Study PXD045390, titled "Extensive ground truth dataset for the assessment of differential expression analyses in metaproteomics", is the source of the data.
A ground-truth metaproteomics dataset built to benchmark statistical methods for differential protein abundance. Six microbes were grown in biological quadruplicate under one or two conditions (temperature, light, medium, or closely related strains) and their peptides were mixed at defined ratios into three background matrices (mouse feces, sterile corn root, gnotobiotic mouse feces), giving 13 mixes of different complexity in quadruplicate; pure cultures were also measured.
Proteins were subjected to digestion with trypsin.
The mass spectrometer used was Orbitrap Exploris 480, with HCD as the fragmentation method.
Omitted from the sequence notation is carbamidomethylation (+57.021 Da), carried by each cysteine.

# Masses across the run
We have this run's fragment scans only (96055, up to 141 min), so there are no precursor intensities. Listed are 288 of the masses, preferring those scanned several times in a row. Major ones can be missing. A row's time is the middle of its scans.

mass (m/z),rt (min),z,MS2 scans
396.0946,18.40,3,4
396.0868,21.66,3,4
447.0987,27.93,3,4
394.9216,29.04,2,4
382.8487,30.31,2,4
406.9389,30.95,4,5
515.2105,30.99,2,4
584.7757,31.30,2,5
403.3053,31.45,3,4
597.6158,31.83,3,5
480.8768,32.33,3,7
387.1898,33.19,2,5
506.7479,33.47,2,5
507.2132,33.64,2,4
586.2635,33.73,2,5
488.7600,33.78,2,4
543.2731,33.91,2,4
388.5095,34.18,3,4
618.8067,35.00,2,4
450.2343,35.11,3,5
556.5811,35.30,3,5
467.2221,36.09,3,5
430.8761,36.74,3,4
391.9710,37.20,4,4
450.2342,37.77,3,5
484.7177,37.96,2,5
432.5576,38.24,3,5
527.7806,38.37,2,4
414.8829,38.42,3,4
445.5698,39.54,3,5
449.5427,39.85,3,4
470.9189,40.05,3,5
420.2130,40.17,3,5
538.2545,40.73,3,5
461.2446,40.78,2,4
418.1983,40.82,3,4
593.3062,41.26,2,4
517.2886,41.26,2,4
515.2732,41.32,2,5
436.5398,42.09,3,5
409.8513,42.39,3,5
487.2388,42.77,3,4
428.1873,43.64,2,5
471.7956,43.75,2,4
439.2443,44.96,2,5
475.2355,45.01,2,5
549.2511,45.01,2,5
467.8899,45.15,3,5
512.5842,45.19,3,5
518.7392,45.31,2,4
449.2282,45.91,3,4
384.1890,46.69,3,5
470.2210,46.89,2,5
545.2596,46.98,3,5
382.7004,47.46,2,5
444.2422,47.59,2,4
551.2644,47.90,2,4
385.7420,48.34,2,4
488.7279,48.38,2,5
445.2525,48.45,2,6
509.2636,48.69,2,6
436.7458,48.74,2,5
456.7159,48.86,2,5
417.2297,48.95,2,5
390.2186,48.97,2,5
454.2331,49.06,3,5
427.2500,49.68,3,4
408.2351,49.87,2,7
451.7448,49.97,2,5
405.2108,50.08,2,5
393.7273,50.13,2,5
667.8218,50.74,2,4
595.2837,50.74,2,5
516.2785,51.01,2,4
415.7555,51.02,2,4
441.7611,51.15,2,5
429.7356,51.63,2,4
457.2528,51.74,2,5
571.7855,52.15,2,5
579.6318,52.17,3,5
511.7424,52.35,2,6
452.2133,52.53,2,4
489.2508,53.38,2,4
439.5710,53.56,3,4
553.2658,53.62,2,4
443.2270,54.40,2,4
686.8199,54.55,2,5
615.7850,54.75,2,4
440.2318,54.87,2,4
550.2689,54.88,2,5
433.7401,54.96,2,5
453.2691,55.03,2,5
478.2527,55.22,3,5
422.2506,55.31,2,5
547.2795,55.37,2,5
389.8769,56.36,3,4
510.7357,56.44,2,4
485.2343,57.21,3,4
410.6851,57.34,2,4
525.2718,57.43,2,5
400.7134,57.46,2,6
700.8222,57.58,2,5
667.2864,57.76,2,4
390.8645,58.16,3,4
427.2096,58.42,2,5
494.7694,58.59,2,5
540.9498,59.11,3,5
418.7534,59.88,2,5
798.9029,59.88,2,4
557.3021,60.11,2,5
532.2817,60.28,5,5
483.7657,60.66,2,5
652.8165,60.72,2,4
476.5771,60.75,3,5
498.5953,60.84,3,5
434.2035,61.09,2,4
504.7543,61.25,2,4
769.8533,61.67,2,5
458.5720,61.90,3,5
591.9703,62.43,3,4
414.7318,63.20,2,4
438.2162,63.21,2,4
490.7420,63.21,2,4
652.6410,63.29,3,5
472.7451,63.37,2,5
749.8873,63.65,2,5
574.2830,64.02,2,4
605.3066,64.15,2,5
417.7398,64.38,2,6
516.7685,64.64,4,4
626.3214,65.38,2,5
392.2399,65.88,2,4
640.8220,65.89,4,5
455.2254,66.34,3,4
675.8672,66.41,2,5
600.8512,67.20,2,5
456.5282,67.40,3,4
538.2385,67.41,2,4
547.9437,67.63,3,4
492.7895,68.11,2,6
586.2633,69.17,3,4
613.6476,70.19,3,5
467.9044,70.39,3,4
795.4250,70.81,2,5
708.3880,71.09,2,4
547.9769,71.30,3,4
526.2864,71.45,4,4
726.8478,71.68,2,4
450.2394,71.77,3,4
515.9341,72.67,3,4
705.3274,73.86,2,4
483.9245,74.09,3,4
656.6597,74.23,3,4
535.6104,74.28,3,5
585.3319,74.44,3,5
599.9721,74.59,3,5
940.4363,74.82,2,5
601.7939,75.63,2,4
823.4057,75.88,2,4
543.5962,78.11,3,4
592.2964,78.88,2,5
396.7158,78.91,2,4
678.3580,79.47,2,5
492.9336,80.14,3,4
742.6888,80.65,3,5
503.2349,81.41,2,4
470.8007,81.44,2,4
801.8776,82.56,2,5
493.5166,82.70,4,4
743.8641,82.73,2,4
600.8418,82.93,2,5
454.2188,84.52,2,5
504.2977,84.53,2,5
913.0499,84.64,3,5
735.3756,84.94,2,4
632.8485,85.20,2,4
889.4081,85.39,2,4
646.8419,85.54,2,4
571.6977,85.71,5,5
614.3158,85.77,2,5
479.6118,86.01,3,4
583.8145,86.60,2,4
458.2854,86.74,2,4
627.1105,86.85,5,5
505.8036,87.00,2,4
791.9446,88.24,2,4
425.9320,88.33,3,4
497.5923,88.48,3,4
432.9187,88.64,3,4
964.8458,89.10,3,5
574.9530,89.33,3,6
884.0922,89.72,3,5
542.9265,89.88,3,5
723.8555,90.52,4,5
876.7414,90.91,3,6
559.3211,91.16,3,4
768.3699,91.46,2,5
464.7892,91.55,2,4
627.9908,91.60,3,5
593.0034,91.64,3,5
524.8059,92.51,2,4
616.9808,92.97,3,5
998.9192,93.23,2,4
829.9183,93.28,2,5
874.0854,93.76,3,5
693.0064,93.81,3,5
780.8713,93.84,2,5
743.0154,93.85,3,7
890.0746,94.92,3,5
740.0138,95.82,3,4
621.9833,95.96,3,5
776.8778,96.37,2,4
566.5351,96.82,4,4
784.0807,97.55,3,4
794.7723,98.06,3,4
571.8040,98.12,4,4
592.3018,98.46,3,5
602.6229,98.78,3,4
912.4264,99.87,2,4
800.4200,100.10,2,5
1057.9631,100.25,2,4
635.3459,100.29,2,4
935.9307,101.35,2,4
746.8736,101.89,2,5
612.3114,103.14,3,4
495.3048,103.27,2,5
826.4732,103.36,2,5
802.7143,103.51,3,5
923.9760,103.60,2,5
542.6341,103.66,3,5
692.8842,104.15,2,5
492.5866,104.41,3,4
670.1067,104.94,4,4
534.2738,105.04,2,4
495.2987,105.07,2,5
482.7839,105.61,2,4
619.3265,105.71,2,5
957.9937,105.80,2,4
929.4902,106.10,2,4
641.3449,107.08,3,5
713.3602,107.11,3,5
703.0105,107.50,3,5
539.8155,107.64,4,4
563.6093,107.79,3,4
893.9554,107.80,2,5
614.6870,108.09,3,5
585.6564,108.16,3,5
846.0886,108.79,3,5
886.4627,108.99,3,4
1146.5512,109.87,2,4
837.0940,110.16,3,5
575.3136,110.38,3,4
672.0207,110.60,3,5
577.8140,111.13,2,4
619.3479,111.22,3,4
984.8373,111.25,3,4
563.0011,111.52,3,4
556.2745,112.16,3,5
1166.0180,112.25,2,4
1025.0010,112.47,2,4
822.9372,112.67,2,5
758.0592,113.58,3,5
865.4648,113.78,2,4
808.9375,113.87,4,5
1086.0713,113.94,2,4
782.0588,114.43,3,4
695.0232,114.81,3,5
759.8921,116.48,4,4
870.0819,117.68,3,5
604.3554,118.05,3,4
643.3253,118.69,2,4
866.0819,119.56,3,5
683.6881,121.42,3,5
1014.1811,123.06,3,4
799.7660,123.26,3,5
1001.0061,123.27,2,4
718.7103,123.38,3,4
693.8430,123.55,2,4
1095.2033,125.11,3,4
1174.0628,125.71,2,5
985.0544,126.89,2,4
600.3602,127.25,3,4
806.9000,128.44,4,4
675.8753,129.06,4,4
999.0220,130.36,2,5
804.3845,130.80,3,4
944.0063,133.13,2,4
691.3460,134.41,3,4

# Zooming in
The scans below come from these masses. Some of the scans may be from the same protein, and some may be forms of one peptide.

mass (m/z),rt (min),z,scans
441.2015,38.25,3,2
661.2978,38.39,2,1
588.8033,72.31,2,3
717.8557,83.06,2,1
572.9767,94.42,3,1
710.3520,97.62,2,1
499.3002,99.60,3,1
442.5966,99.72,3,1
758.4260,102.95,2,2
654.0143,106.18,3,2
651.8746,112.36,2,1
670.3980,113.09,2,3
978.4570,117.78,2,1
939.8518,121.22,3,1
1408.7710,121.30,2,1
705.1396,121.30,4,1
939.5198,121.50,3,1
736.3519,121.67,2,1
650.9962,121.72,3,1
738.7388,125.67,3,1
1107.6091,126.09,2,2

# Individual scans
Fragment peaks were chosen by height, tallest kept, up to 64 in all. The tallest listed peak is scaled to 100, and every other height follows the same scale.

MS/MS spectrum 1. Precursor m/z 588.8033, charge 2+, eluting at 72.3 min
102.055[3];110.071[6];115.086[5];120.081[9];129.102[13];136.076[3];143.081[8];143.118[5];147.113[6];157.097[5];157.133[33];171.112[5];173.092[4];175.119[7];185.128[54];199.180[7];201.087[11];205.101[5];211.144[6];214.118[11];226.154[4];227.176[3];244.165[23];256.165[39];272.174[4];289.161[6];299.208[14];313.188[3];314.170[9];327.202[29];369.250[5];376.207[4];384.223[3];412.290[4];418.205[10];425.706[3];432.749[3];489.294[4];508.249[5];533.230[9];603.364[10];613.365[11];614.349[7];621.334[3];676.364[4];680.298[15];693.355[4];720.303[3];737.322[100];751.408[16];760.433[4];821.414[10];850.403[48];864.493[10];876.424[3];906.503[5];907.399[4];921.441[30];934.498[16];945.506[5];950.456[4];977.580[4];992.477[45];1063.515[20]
Interpretation: IAAALGFDENR [very high, 99%]
Peak annotations:
737.322 → y6
185.128 → b2
850.403 → y7
992.477 → y9
256.165 → b3
157.133 → a2
921.441 → y8
327.202 → b4
1063.515 → y10
680.298 → y5
299.208 → a4
214.118 → int(AAA)
418.205 → y3
533.230 → y4
120.081 → immonium F
143.081 → int(AA)
175.119 → y1
289.161 → y2
115.086 → int(AA-CO)
171.112 → int(LG)
143.118 → int(LG-CO)
102.055 → immonium E
313.188 → int(AALG)
425.706 → y7²⁺

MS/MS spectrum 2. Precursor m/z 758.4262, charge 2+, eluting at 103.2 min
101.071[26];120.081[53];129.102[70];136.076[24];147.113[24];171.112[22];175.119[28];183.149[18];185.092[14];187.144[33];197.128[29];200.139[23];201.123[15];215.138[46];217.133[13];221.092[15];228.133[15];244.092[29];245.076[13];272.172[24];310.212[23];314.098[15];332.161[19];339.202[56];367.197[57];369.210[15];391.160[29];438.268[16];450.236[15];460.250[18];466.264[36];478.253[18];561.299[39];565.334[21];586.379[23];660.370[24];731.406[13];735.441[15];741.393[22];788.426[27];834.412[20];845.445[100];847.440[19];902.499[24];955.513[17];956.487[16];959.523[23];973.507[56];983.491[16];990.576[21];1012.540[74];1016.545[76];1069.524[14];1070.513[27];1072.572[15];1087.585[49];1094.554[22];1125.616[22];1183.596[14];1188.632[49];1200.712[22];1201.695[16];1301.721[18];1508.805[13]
Interpretation: ITLTAGGPELIATMK [very high, 99%]
Peak annotations:
1016.545 → y10
129.102 → y1-H2O
1087.585 → y11
1188.632 → y12
215.138 → b2
187.144 → a2
197.128 → b2-H2O
788.426 → y7-NH3
147.113 → y1
902.499 → y8
959.523 → y9
310.212 → b3-H2O
1301.721 → y13
450.236 → y4

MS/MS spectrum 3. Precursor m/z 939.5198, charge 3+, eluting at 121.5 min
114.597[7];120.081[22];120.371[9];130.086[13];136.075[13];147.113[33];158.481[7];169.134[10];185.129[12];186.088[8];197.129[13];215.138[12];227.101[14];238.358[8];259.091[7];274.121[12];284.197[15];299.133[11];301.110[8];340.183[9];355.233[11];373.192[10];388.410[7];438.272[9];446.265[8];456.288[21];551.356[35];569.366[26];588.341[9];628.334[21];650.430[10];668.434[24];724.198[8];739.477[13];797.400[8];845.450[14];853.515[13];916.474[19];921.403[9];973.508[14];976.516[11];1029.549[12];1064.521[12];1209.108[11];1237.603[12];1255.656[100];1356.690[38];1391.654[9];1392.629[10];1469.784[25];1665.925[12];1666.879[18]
Interpretation: ALVATLVANPSNPVLTPEIAEQAAEAVK [very high, 99%]
Peak annotations:
1255.656 → y12
1356.690 → y13
551.356 → b6-H2O
147.113 → y1
569.366 → b6
1469.784 → y14
668.434 → b7
628.334 → y12²⁺
456.288 → b5
916.474 → y9
284.197 → b3
227.101 → int(PE)
973.508 → y19-H2O²⁺
845.450 → y8
739.477 → b8
853.515 → b9
197.129 → int(PV)
130.086 → y1-NH3
185.129 → b2
1029.549 → y10
215.138 → int(TL)
1665.925 → y16
299.133 → int(NPS)
355.233 → b4
650.430 → b7-H2O
169.134 → int(PV-CO)
588.341 → y6
438.272 → b5-H2O
186.088 → int(AN)
446.265 → y4

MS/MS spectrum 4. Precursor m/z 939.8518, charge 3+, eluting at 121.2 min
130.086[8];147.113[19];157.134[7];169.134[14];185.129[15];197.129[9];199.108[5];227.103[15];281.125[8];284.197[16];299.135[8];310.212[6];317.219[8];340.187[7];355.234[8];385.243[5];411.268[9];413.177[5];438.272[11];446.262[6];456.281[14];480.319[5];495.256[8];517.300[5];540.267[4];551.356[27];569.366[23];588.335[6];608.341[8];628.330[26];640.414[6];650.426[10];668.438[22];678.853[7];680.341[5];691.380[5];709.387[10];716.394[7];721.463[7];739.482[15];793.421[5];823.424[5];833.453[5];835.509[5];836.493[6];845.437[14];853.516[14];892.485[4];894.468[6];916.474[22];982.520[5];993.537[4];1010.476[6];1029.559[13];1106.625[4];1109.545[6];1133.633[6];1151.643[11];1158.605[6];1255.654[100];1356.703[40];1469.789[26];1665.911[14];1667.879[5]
Interpretation: ALVATLVANPSNPVLTPEIAEQAAEAVK via the M+1 peak [very high, 99%]
Peak annotations:
1255.654 → y12
1356.703 → y13
551.356 → b6-H2O
628.330 → y12²⁺
1469.789 → y14
569.366 → b6
668.438 → b7
916.474 → y9
147.113 → y1
284.197 → b3
227.103 → int(PE)
185.129 → b2
456.281 → b5
853.516 → b9
1665.911 → y16
169.134 → int(PV-CO)
845.437 → y8
1029.559 → y10
1151.643 → b12
438.272 → b5-H2O
650.426 → b7-H2O
197.129 → int(PV)
608.341 → int(PSNPVL)
355.234 → b4
130.086 → y1-NH3
299.135 → int(NPS)
281.125 → int(NPS-H2O)
495.256 → int(PSNPV)
317.219 → y3
340.187 → int(PEI)
721.463 → b8-H2O
716.394 → y7
157.134 → a2
678.853 → y13²⁺
1133.633 → b12-H2O
1158.605 → y11
310.212 → int(PVL)
836.493 → b9-NH3
446.262 → y4
588.335 → y6
835.509 → b9-H2O
982.520 → y19²⁺
517.300 → y5
413.177 → int(NPSN)
199.108 → int(TP)
833.453 → y16²⁺
385.243 → int(LVAT)
540.267 → int(PEIAE)

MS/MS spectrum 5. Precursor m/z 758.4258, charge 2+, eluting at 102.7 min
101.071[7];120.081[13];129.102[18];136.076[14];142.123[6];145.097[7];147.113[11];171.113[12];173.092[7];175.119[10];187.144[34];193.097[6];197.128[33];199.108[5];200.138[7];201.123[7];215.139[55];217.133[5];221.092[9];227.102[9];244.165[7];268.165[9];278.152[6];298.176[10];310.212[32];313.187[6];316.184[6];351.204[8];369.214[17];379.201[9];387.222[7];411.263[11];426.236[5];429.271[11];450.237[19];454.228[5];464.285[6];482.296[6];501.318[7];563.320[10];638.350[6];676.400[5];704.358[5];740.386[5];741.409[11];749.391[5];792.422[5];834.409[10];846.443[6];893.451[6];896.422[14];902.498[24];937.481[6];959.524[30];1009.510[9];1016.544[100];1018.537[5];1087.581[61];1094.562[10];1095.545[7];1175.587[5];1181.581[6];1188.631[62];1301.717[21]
Same precursor as scan 2 and at about the same time. The peaks in common include that scan's y1, y4, y8, y9, y10, y11, y12 and y13.
Interpretation: ITLTAGGPELIATMK [very high, 99%]
Peak annotations:
1016.544 → y10
1188.631 → y12
1087.581 → y11
215.139 → b2
187.144 → a2
197.128 → b2-H2O
310.212 → b3-H2O
959.524 → y9
902.498 → y8
1301.717 → y13
450.237 → y4
129.102 → y1-H2O
147.113 → y1
411.263 → b4-H2O
429.271 → b4
298.176 → int(TLT-H2O)
563.320 → y5
379.201 → y3
227.102 → int(PE)
173.092 → int(TA)
145.097 → int(TA-CO)
387.222 → int(TLTA)
316.184 → int(TLT)
482.296 → b5-H2O
278.152 → y2
676.400 → y6
199.108 → int(PE-CO)

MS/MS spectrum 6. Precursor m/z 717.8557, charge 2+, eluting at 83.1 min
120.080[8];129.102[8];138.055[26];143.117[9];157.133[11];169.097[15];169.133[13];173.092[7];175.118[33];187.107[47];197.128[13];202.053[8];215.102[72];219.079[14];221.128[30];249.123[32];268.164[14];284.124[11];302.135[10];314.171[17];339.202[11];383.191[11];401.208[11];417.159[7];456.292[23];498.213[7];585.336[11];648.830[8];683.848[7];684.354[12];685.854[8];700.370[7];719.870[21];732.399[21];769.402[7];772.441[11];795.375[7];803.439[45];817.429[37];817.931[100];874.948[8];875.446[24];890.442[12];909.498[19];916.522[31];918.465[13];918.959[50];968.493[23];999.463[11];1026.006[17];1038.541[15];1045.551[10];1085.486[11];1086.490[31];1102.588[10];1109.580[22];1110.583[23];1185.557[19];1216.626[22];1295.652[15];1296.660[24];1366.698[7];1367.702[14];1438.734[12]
Interpretation: AM[Oxidation]NGEIAFEPALR [very high, 99%]
Peak annotations:
803.439 → y7
175.118 → y1
916.522 → y8
456.292 → y4
1216.626 → y11
732.399 → y6
219.079 → b2
585.336 → y5
1102.588 → y10
685.854 → precursor-CH4SO²⁺
120.080 → immonium F
Apparently also in the isolation window: VDVSDPVAAWAEHNANLGKR, 3+, precursor 717.03. Ions: b2 215.102, b3 314.171, y7 772.441, y8 909.498, y9 1038.541, y10 1109.580, y11 1295.652, y12 1366.698

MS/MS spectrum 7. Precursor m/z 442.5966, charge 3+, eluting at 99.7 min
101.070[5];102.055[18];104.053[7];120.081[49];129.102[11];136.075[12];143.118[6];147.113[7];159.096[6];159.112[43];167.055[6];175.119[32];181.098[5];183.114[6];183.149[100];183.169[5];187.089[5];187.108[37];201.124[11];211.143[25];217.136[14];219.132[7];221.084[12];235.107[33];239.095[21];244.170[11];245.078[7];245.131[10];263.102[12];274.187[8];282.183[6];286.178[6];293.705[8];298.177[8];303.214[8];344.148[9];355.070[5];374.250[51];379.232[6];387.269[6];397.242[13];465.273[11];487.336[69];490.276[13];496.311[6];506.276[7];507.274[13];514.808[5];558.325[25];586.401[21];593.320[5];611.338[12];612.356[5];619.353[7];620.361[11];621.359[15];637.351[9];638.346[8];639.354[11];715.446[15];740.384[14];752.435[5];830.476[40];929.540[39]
Interpretation: PISVVDEVIAKR [low, 50%]; or PLSVVDEVIAKR [low, 50%]
These differ only by I and L, which have the same mass.
Peak annotations (first sequence):
183.149 → a2
487.336 → y4
374.250 → y3
159.112 → int(SV-CO)
830.476 → y7
929.540 → y8
187.108 → int(SV)
175.119 → y1
558.325 → y10²⁺
211.143 → b2
586.401 → y5
102.055 → immonium E
715.446 → y6
740.384 → b7
397.242 → b4
611.338 → b6
465.273 → y8²⁺
244.170 → y4²⁺
201.124 → int(IS)
303.214 → y2
298.177 → b3
293.705 → y5²⁺
245.078 → int(DE)
183.114 → int(IS-H2O)
496.311 → b5
286.178 → int(SVV)
379.232 → b4-H2O
593.320 → b6-H2O
514.808 → y9²⁺

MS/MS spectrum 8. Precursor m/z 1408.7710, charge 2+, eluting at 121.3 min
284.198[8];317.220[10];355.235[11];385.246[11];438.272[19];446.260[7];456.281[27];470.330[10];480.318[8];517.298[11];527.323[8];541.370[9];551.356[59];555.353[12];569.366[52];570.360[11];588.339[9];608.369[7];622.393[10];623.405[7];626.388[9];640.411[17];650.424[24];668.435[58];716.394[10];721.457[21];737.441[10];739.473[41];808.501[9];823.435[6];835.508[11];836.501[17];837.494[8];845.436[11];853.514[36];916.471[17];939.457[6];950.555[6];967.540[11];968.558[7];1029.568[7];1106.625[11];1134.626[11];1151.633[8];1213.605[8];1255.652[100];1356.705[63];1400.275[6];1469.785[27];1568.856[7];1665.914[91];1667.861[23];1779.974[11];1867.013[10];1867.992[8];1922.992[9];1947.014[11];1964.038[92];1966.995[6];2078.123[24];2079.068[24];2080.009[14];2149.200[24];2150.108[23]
The same neutral mass as scan 3, in a different charge state and at about the same time. Recurring here: that scan's y6, y8, y9, y10, y12, y13, y14 and y16.
Interpretation: ALVATLVANPSNPVLTPEIAEQAAEAVK [very high, 99%]
Peak annotations:
1255.652 → y12
1964.038 → y19
1665.914 → y16
1356.705 → y13
551.356 → b6-H2O
668.435 → b7
569.366 → b6
739.473 → b8
853.514 → b9
456.281 → b5
1469.785 → y14
650.424 → b7-H2O
721.457 → b8-H2O
438.272 → b5-H2O
836.501 → b9-NH3
916.471 → y9
517.298 → y5
385.246 → int(LVAT)
1947.014 → y19-NH3
1779.974 → y17
835.508 → b9-H2O
355.235 → b4
845.436 → y8
1134.626 → b12-NH3
317.220 → y3
716.394 → y7
1867.013 → y18
588.339 → y6
541.370 → a6
1151.633 → b12
284.198 → b3
446.260 → y4
1568.856 → y15
1029.568 → y10
950.555 → b10
1400.275 → precursor-NH3²⁺

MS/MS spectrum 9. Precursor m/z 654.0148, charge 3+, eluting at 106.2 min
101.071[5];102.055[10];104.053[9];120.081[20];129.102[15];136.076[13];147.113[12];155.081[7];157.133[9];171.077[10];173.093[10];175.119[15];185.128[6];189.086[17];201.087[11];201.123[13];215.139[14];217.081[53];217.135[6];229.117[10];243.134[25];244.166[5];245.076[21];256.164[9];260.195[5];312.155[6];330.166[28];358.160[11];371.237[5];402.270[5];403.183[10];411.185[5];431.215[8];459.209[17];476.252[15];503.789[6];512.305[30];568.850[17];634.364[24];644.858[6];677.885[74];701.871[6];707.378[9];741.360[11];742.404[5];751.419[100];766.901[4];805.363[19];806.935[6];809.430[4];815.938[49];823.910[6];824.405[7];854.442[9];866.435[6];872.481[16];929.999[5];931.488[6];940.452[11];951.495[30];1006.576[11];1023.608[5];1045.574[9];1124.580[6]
Interpretation: TDLEFSMLPQLGTRPVR [very high, 99%]
Peak annotations:
751.419 → y13²⁺
677.885 → y12²⁺
217.081 → b2
815.938 → y14²⁺
512.305 → y9²⁺
330.166 → b3
243.134 → int(LE)
634.364 → y11²⁺
120.081 → immonium F
459.209 → b4
568.850 → y10²⁺
189.086 → a2
872.481 → y15²⁺
175.119 → y1
215.139 → int(LE-CO)
201.123 → int(DL-CO)
1006.576 → y9-NH3
229.117 → int(DL)
102.055 → immonium E
104.053 → immonium M
431.215 → a4
312.155 → b3-H2O
503.789 → y9-NH3²⁺
806.935 → y14-H2O²⁺
101.071 → immonium Q
371.237 → y3
929.999 → y16²⁺
1023.608 → y9
742.404 → y13-H2O²⁺
Apparently also in the isolation window: EDLPFTSMLQK, 2+, precursor 654.83. Ions: y1 147.113, b2 245.076, b3 358.160, y6 707.378, y7 854.442, y8 951.495

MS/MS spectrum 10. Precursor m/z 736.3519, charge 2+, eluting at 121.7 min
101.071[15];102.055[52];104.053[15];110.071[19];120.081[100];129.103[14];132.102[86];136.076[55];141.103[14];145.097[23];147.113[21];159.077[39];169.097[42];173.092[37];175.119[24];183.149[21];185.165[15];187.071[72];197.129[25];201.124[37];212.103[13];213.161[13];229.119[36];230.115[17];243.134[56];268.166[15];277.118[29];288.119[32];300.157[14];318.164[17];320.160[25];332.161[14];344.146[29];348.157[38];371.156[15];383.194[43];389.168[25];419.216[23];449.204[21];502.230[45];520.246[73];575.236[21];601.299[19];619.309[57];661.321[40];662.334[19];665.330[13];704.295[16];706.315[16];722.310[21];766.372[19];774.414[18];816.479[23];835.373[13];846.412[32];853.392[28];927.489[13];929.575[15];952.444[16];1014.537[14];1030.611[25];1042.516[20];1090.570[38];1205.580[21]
Interpretation: TAFEAVFGETTGEI [very high, 99%]
Peak annotations:
120.081 → immonium F
132.102 → y1
520.246 → b5
619.309 → b6
243.134 → y2-H2O
102.055 → immonium E
502.230 → b5-H2O
348.157 → int(AFE)
173.092 → b2
288.119 → int(GET)
853.392 → y8
389.168 → int(GETT)
320.160 → b3
145.097 → a2
419.216 → y4
449.204 → b4
601.299 → b6-H2O
766.372 → b7
318.164 → y3
706.315 → y7
952.444 → b9
300.157 → y3-H2O
835.373 → y8-H2O

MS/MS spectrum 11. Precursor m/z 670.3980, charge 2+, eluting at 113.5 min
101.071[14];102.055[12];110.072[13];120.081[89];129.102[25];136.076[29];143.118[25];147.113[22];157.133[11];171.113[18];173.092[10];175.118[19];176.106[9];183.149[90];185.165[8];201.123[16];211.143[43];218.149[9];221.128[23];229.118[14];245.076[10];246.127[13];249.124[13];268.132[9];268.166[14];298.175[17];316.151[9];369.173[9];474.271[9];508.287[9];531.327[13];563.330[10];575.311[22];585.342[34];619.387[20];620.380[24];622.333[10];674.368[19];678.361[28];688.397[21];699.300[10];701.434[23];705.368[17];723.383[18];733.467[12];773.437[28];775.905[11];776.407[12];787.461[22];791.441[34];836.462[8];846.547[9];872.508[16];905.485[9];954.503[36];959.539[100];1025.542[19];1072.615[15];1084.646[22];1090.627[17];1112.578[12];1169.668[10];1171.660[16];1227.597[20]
Interpretation: GLPISVVDEVIAK [low, 50%]; or GLPLSVVDEVIAK [low, 50%]
These differ only by I and L, which have the same mass.
Peak annotations (first sequence):
959.539 → y9
585.342 → y11²⁺
773.437 → y7
143.118 → a2
129.102 → y1-H2O
147.113 → y1
674.368 → y6
171.113 → b2
298.175 → int(PIS)
872.508 → y8
201.123 → y2-NH3
1072.615 → y10
268.166 → b3
102.055 → immonium E
1169.668 → y11
218.149 → y2
Apparently also in the isolation window: LDSAYLDIAGFR, 2+, precursor 670.85. Ions: y1 175.118, b2 229.118, b3 316.151, y5 563.330, y7 791.441, y8 954.503, y9 1025.542, y10 1112.578, y11 1227.597

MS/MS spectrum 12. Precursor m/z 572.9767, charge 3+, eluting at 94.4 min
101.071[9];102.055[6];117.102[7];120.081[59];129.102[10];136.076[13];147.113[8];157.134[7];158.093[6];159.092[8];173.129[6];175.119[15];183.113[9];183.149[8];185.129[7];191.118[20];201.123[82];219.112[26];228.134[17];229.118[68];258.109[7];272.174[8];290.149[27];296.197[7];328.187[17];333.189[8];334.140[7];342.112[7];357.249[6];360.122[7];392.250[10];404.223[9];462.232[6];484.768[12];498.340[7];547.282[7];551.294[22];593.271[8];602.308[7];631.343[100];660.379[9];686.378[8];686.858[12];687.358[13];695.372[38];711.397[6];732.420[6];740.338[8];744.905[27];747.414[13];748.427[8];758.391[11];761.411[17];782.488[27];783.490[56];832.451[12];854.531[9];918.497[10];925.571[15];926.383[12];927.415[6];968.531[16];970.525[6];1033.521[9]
Interpretation: DLVQPNRFPVFATGR [very high, 99%]
Peak annotations:
631.343 → y11²⁺
201.123 → a2
229.118 → b2
120.081 → immonium F
695.372 → y12²⁺
744.905 → y13²⁺
219.112 → int(FA)
551.294 → y5
191.118 → int(FA-CO)
228.134 → int(VQ)
328.187 → b3
175.119 → y1
747.414 → y7
687.358 → y12-NH3²⁺ iso1
686.858 → y12-NH3²⁺
101.071 → immonium Q
404.223 → y4
333.189 → y3
158.093 → y1-NH3
711.397 → int(PNRFPV)

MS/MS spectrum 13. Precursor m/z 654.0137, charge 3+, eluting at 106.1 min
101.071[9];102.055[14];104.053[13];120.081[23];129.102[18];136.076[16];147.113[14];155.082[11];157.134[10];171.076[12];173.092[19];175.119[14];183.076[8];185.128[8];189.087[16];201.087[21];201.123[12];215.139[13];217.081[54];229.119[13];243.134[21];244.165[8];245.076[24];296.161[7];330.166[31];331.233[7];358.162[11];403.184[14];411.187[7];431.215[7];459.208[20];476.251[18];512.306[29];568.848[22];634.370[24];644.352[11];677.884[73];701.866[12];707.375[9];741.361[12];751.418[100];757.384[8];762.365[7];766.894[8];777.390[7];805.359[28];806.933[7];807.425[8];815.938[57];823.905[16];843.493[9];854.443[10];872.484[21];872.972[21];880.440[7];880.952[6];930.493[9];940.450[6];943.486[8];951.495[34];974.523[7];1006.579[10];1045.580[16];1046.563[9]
Same precursor as scan 9 and at about the same time. Recurring here: scan 9's y1, y9²⁺, y10²⁺, y11²⁺, y12²⁺, y13²⁺, y14²⁺ and y15²⁺.
Interpretation: TDLEFSMLPQLGTRPVR [very high, 99%]
Peak annotations:
751.418 → y13²⁺
677.884 → y12²⁺
815.938 → y14²⁺
217.081 → b2
330.166 → b3
512.306 → y9²⁺
634.370 → y11²⁺
120.081 → immonium F
568.848 → y10²⁺
243.134 → int(LE)
872.484 → y15²⁺
459.208 → b4
189.087 → a2
175.119 → y1
102.055 → immonium E
104.053 → immonium M
229.119 → int(DL)
215.139 → int(LE-CO)
201.123 → int(DL-CO)
1006.579 → y9-NH3
101.071 → immonium Q
807.425 → y14-NH3²⁺
431.215 → a4
806.933 → y14-H2O²⁺
Apparently also in the isolation window: EDLPFTSMLQK, 2+, precursor 654.83. Ions: y1 147.113, b2 245.076, b3 358.162, y6 707.375, y7 854.443, y8 951.495

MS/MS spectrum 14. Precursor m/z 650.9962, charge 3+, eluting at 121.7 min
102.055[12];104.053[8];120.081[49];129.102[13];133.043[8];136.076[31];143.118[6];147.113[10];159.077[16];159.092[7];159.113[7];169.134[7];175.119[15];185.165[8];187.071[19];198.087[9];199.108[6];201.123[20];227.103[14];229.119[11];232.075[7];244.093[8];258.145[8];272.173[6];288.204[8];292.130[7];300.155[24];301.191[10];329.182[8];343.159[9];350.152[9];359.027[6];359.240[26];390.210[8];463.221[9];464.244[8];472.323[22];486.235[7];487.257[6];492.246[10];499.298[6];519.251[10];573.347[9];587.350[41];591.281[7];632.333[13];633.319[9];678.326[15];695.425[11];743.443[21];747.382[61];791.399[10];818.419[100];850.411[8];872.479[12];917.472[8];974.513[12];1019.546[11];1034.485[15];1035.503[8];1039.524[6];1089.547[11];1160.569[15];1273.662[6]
Interpretation: ASGLYWLADGVACDIALR [very high, 99%]
Peak annotations:
818.419 → y7
747.382 → y6
587.350 → y5
136.076 → immonium Y
359.240 → y3
472.323 → y4
201.123 → int(DI-CO)
159.077 → b2
175.119 → y1
678.326 → b6
1160.569 → y11
1034.485 → b10
974.513 → y9
1089.547 → y10
229.119 → int(DI)
492.246 → b5
791.399 → b7
198.087 → b3-H2O
343.159 → int(ADGV)
350.152 → int(YW)
133.043 → immonium C(cam)
329.182 → b4
244.093 → int(ADG)
288.204 → y2
258.145 → int(SGL)
159.092 → immonium W
232.075 → int(AC)
486.235 → int(WLAD)
1273.662 → y12
Apparently also in the isolation window: DALYQPEIFEGLNALQK, 3+, precursor 650.34. Ions: y1 147.113, b2 187.071, b3 300.155, b4 463.221, b5 591.281, y7 743.443, y8 872.479, y9 1019.546

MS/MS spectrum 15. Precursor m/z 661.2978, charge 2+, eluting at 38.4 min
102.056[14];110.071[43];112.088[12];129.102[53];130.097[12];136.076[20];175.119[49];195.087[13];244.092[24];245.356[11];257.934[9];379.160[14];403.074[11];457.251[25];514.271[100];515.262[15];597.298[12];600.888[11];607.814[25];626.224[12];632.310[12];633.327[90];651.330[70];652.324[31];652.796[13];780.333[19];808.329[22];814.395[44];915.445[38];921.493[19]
Interpretation: GGEYTYHGPGQR [very high, 99%]
Peak annotations:
514.271 → y5
651.330 → y6
175.119 → y1
814.395 → y7
110.071 → immonium H
915.445 → y8
457.251 → y4
244.092 → b3
808.329 → b7
136.076 → immonium Y
780.333 → a7
102.056 → immonium E
195.087 → int(HG)
652.796 → precursor-NH3²⁺
112.088 → immonium R-NH3

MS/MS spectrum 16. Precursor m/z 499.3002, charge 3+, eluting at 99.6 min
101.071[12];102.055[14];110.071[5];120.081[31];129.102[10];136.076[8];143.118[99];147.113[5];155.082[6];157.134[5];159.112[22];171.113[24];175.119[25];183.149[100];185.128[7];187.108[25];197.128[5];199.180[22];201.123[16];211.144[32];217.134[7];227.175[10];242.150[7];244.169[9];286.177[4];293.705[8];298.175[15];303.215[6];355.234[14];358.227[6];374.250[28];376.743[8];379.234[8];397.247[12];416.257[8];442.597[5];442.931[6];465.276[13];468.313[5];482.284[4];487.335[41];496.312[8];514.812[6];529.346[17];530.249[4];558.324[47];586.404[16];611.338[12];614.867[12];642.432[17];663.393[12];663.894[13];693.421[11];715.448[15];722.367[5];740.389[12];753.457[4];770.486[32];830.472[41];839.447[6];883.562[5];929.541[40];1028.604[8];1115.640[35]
Interpretation: GLPISVVDEVIAKR [low, 50%]; or GLPLSVVDEVIAKR [low, 50%]
These differ only by I and L, which have the same mass.
Peak annotations (first sequence):
183.149 → int(LP-CO)
143.118 → a2
558.324 → y10²⁺
487.335 → y4
830.472 → y7
929.541 → y8
1115.640 → y10
211.144 → int(LP)
374.250 → y3
175.119 → y1
187.108 → int(SV)
171.113 → b2
159.112 → int(SV-CO)
201.123 → int(IS)
586.404 → y5
298.175 → int(PIS)
715.448 → y6
102.055 → immonium E
465.276 → y8²⁺
663.894 → y12²⁺ iso1
663.393 → y12²⁺
614.867 → y11²⁺
397.247 → int(PISV)
611.338 → int(PISVVD)
244.169 → y4²⁺
1028.604 → y9
293.705 → y5²⁺
496.312 → int(PISVV)
185.128 → int(IA)
303.215 → y2
514.812 → y9²⁺
442.931 → y12³⁺ iso1
358.227 → y6²⁺
442.597 → y12³⁺
157.134 → int(IA-CO)
286.177 → int(SVV)

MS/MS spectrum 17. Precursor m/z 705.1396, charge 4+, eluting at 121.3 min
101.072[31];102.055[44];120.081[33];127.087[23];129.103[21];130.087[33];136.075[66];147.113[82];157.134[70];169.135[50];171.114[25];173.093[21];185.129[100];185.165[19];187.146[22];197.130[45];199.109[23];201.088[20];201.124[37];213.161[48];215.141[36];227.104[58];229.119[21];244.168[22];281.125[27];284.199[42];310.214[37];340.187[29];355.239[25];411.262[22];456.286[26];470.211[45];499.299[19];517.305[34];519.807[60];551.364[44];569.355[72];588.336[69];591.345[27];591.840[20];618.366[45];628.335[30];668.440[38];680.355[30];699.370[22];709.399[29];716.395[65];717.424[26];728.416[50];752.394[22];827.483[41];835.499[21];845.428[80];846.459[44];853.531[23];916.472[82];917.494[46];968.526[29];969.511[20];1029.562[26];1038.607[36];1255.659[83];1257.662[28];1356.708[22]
Interpretation: ALVATLVANPSNPVLTPEIAEQAAEAVK via the M+1 peak [moderate, 80%]; or ALVATLVANPSN[Deamidated]PVLTPEIAEQAAEAVK [very low, 15%]
The 1 Da shift has two readings: isotope or deamidation.
Peak annotations (first sequence):
185.129 → b2
1255.659 → y12
147.113 → y1
916.472 → y9
845.428 → y8
569.355 → b6
157.134 → a2
588.336 → y6
716.395 → y7
227.104 → int(PE)
169.135 → int(PV-CO)
213.161 → int(LV)
197.130 → int(PV)
102.055 → immonium E
551.364 → b6-H2O
284.199 → b3
668.440 → b7
310.214 → int(PVL)
215.141 → int(TL)
517.305 → y5
130.087 → y1-NH3
101.072 → immonium Q
628.335 → y12²⁺
340.187 → int(PEI)
1029.562 → y10
456.286 → b5
355.239 → b4
171.114 → int(VA)
199.109 → int(TP)
853.531 → b9
1356.708 → y13
699.370 → y7-NH3
187.146 → int(TL-CO)
411.262 → int(PVLT)
835.499 → b9-H2O
129.103 → y1-H2O
173.093 → int(AT)
201.088 → int(AE)
185.165 → int(LV-CO)

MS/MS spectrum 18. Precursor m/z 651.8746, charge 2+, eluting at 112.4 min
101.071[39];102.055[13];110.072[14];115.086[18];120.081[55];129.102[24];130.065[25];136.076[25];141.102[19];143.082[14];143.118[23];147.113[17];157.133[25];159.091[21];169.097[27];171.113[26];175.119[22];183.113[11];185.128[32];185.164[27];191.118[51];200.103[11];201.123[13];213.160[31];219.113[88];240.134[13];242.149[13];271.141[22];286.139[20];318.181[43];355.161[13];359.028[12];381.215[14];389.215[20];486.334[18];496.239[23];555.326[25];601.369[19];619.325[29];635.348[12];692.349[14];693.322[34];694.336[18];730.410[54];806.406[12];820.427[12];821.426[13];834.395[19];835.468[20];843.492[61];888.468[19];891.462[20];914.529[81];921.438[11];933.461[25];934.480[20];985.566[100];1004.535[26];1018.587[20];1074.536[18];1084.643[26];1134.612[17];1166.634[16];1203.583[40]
Interpretation: AFVAALEDVVIR [very high, 99%]
Peak annotations:
985.566 → y9
219.113 → b2
914.529 → y8
843.492 → y7
120.081 → immonium F
730.410 → y6
191.118 → a2
318.181 → b3
1084.643 → y10
555.326 → b6-H2O
175.119 → y1
389.215 → b4
601.369 → y5
102.055 → immonium E
242.149 → int(VAA)

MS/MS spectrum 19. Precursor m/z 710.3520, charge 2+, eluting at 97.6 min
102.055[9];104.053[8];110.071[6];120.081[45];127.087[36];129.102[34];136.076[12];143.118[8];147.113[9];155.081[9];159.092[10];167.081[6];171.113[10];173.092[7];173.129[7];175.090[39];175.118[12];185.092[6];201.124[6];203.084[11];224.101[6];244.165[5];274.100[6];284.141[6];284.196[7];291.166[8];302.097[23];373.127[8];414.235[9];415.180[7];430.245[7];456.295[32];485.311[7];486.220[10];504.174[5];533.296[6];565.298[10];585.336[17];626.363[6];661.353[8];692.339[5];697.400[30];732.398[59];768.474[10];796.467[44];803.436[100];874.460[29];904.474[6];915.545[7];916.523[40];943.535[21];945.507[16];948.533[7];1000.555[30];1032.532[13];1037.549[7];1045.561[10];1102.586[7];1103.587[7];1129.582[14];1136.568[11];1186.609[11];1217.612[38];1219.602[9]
Relative to scan 6, this peptide measures about 15.01 Da lighter. The peaks in common include that scan's y1, y4, y5, y6, y7, y8 and y10.
Interpretation: AMN[Deamidated]GEIAFEPALR [very high, 99%]
Peak annotations:
803.436 → y7
732.398 → y6
120.081 → immonium F
916.523 → y8
175.090 → a2
1217.612 → y11
456.295 → y4
302.097 → int(N[Deamidated]GE)
585.336 → y5
175.118 → y1
203.084 → b2
1045.561 → y9
102.055 → immonium E
104.053 → immonium M
1103.587 → y10 iso1
415.180 → int(N[Deamidated]GEI)
1102.586 → y10
504.174 → b5

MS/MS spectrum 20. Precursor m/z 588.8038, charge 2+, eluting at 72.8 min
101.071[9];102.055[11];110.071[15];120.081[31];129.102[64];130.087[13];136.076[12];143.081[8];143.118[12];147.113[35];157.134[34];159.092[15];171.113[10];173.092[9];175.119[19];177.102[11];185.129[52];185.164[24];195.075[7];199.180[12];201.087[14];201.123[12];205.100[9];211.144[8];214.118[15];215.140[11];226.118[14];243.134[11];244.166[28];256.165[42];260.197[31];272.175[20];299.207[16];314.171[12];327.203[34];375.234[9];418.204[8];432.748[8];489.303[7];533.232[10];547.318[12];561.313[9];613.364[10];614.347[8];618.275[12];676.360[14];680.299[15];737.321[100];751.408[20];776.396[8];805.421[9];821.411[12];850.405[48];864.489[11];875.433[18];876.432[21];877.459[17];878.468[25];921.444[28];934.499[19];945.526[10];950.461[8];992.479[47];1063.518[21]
Same precursor as scan 1 and at about the same time. Shared peaks include that scan's y3, y4, y5, y6, y7, y8, y9 and y10.
Interpretation: IAAALGFDENR [very high, 99%]
Peak annotations:
737.321 → y6
185.129 → b2
850.405 → y7
992.479 → y9
256.165 → b3
157.134 → a2
327.203 → b4
120.081 → immonium F
921.444 → y8
1063.518 → y10
175.119 → y1
299.207 → a4
680.299 → y5
214.118 → int(AAA)
102.055 → immonium E
533.232 → y4
418.204 → y3

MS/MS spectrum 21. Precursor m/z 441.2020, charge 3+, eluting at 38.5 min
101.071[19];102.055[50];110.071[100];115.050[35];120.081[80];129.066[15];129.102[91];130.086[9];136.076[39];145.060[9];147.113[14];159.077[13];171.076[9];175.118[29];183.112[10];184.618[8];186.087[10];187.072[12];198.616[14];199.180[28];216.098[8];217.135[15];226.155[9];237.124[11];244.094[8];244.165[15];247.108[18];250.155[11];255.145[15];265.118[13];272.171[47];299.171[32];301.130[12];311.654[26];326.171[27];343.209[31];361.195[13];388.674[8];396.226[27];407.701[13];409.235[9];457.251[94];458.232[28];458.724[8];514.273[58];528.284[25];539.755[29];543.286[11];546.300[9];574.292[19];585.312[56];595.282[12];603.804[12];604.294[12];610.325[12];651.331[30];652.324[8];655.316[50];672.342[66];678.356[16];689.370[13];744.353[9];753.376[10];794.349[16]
Same neutral mass as scan 15, in a different charge state and at about the same time. The peaks in common include scan 15's b3, y1, y4, y5 and y6.
Interpretation: GGEYTYHGPGQR [very high, 99%]
Peak annotations:
110.071 → immonium H
457.251 → y4
514.273 → y5
102.055 → immonium E
136.076 → immonium Y
115.050 → b2
651.331 → y6
539.755 → y9²⁺
175.118 → y1
458.232 → y8²⁺
326.171 → y6²⁺
101.071 → immonium Q
407.701 → y7²⁺
244.094 → b3
216.098 → a3

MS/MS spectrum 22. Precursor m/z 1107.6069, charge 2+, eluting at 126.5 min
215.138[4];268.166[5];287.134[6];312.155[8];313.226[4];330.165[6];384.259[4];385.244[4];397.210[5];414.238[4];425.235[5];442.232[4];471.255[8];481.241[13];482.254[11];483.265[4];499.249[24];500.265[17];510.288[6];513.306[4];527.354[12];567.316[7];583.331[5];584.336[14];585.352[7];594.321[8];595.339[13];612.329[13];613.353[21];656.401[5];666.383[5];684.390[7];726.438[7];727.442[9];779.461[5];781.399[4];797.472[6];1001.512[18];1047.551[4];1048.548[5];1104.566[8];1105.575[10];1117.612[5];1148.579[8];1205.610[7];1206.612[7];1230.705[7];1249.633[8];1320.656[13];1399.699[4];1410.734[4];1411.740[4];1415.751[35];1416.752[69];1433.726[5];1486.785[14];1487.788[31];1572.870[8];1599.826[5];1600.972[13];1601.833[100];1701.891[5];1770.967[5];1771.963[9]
Interpretation: ANTLLEDGGILSGFVAEPILGK [high, 90%]
Peak annotations:
1487.788 → b15
527.354 → y5
727.442 → y7
1572.870 → y16
1230.705 → y12
287.134 → b3
1701.891 → y17
656.401 → y6
1117.612 → y11
513.306 → b5

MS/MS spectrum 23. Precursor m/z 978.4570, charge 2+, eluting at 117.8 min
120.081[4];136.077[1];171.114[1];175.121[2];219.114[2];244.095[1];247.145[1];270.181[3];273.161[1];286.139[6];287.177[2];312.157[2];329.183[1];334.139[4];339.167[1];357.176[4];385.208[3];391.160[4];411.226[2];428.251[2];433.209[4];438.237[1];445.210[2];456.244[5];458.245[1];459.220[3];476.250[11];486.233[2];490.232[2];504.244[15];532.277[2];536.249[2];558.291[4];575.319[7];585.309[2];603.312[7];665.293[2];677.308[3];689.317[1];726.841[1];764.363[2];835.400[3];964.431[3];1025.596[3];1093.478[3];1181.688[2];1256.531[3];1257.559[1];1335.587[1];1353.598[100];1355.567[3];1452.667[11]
Interpretation: FADGLVPYEEAVETMER [very high, 99%]
Peak annotations:
1353.598 → y11
504.244 → b5
476.250 → a5
1452.667 → y12
575.319 → a6
603.312 → b6
286.139 → int(DGL)
334.139 → b3
357.176 → int(ADGL)
120.081 → immonium F
391.160 → b4
1093.478 → y9
385.208 → int(DGLV)
270.181 → int(GLV)
835.400 → y7
1256.531 → y10
677.308 → y11²⁺
964.431 → y8
536.249 → y4
486.233 → b5-H2O
665.293 → y5
585.309 → b6-H2O
175.121 → y1
764.363 → y6
219.114 → b2
1335.587 → y11-H2O
244.095 → int(ADG)
171.114 → int(GL)
726.841 → y12²⁺
689.317 → int(PYEEAV)
136.077 → immonium Y

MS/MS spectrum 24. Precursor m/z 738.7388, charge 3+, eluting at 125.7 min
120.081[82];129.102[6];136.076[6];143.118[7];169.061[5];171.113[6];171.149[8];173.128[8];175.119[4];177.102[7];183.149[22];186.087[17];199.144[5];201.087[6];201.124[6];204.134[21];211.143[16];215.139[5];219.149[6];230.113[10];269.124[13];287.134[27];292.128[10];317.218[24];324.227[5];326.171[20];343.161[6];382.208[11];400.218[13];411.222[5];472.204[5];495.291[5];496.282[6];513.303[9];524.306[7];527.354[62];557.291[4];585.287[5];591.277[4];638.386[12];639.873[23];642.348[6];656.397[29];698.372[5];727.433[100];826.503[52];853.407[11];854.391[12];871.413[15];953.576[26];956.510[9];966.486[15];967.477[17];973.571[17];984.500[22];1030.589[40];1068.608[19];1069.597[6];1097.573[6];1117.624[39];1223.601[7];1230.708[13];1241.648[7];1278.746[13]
Same neutral mass as scan 22, at another charge. The peaks in common include scan 22's b3, b5, y5, y6, y7, y11 and y12.
Interpretation: ANTLLEDGGILSGFVAEPILGK [very high, 99%]
Peak annotations:
727.433 → y7
120.081 → immonium F
527.354 → y5
826.503 → y8
1030.589 → y10
1117.624 → y11
656.397 → y6
287.134 → b3
317.218 → y3
183.149 → int(PI-CO)
984.500 → b10
204.134 → y2
186.087 → b2
973.571 → y9
967.477 → b10-NH3
211.143 → int(PI)
871.413 → b9
966.486 → b10-H2O
269.124 → b3-H2O
1230.708 → y12
400.218 → b4
854.391 → b9-NH3
638.386 → y6-H2O
382.208 → b4-H2O
853.407 → b9-H2O
292.128 → int(SGF)
513.303 → b5
956.510 → a10
173.128 → int(LS-CO)
1241.648 → b13
143.118 → int(GI-CO)
201.124 → int(LS)
201.087 → int(AE)
1097.573 → b11
343.161 → int(DGGI)
171.113 → int(GI)
642.348 → b6
496.282 → b5-NH3
129.102 → y1-H2O
324.227 → int(PIL)
495.291 → b5-H2O
215.139 → int(TL)
169.061 → b2-NH3
411.222 → int(AEPI)
Apparently also in the isolation window: VVPIDPVLAILGDR, 2+, precursor 738.94. Ions: y1 175.119, b2 199.144, b5 524.306, y9 953.576, y10 1068.608, y12 1278.746

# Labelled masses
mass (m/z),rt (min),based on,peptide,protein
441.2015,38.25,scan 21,GGEYTYHGPGQR,lipB
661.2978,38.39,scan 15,GGEYTYHGPGQR,lipB
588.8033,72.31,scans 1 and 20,IAAALGFDENR,serB
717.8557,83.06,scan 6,AM[Oxidation]NGEIAFEPALR,serB
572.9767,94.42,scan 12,DLVQPNRFPVFATGR,lipB
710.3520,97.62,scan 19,AMN[Deamidated]GEIAFEPALR,serB
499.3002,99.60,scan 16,GLPISVVDEVIAKR (I or L uncertain),serB
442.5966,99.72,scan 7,PISVVDEVIAKR (I or L uncertain),serB
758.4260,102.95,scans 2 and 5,ITLTAGGPELIATMK,serB
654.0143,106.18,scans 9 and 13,TDLEFSMLPQLGTRPVR,lipB
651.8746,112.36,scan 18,AFVAALEDVVIR,lipB
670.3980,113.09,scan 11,GLPISVVDEVIAK (I or L uncertain),serB
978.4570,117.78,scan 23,FADGLVPYEEAVETMER,lipB
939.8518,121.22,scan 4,ALVATLVANPSNPVLTPEIAEQAAEAVK via the M+1 peak,serB
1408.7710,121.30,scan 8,ALVATLVANPSNPVLTPEIAEQAAEAVK,serB
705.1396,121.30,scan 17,ALVATLVANPSNPVLTPEIAEQAAEAVK via the M+1 peak (uncertain),serB
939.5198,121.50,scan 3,ALVATLVANPSNPVLTPEIAEQAAEAVK,serB
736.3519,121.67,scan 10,TAFEAVFGETTGEI,lipB
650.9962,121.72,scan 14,ASGLYWLADGVACDIALR,serB
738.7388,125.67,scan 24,ANTLLEDGGILSGFVAEPILGK,serB
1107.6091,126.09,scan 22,ANTLLEDGGILSGFVAEPILGK,serB

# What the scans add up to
- Scans 1, 2, 3, 4, 5, 6, 7, 8, 11, 14, 16, 17, 19, 20, 22 and 24: 9 peptides of Phosphoserine phosphatase (serB, Q1ME88, Rhizobium johnstonii). These scans cover residues 2-47, 117-129, 137-165 and 185-217 of its 296 residues.
- Scans 9, 10, 12, 13, 15, 18, 21 and 23: 6 peptides of Octanoyltransferase (lipB, Q1MG80, Rhizobium johnstonii). These scans cover residues 6-22, 25-41, 73-99, 116-127 and 226-239 of its 239 residues.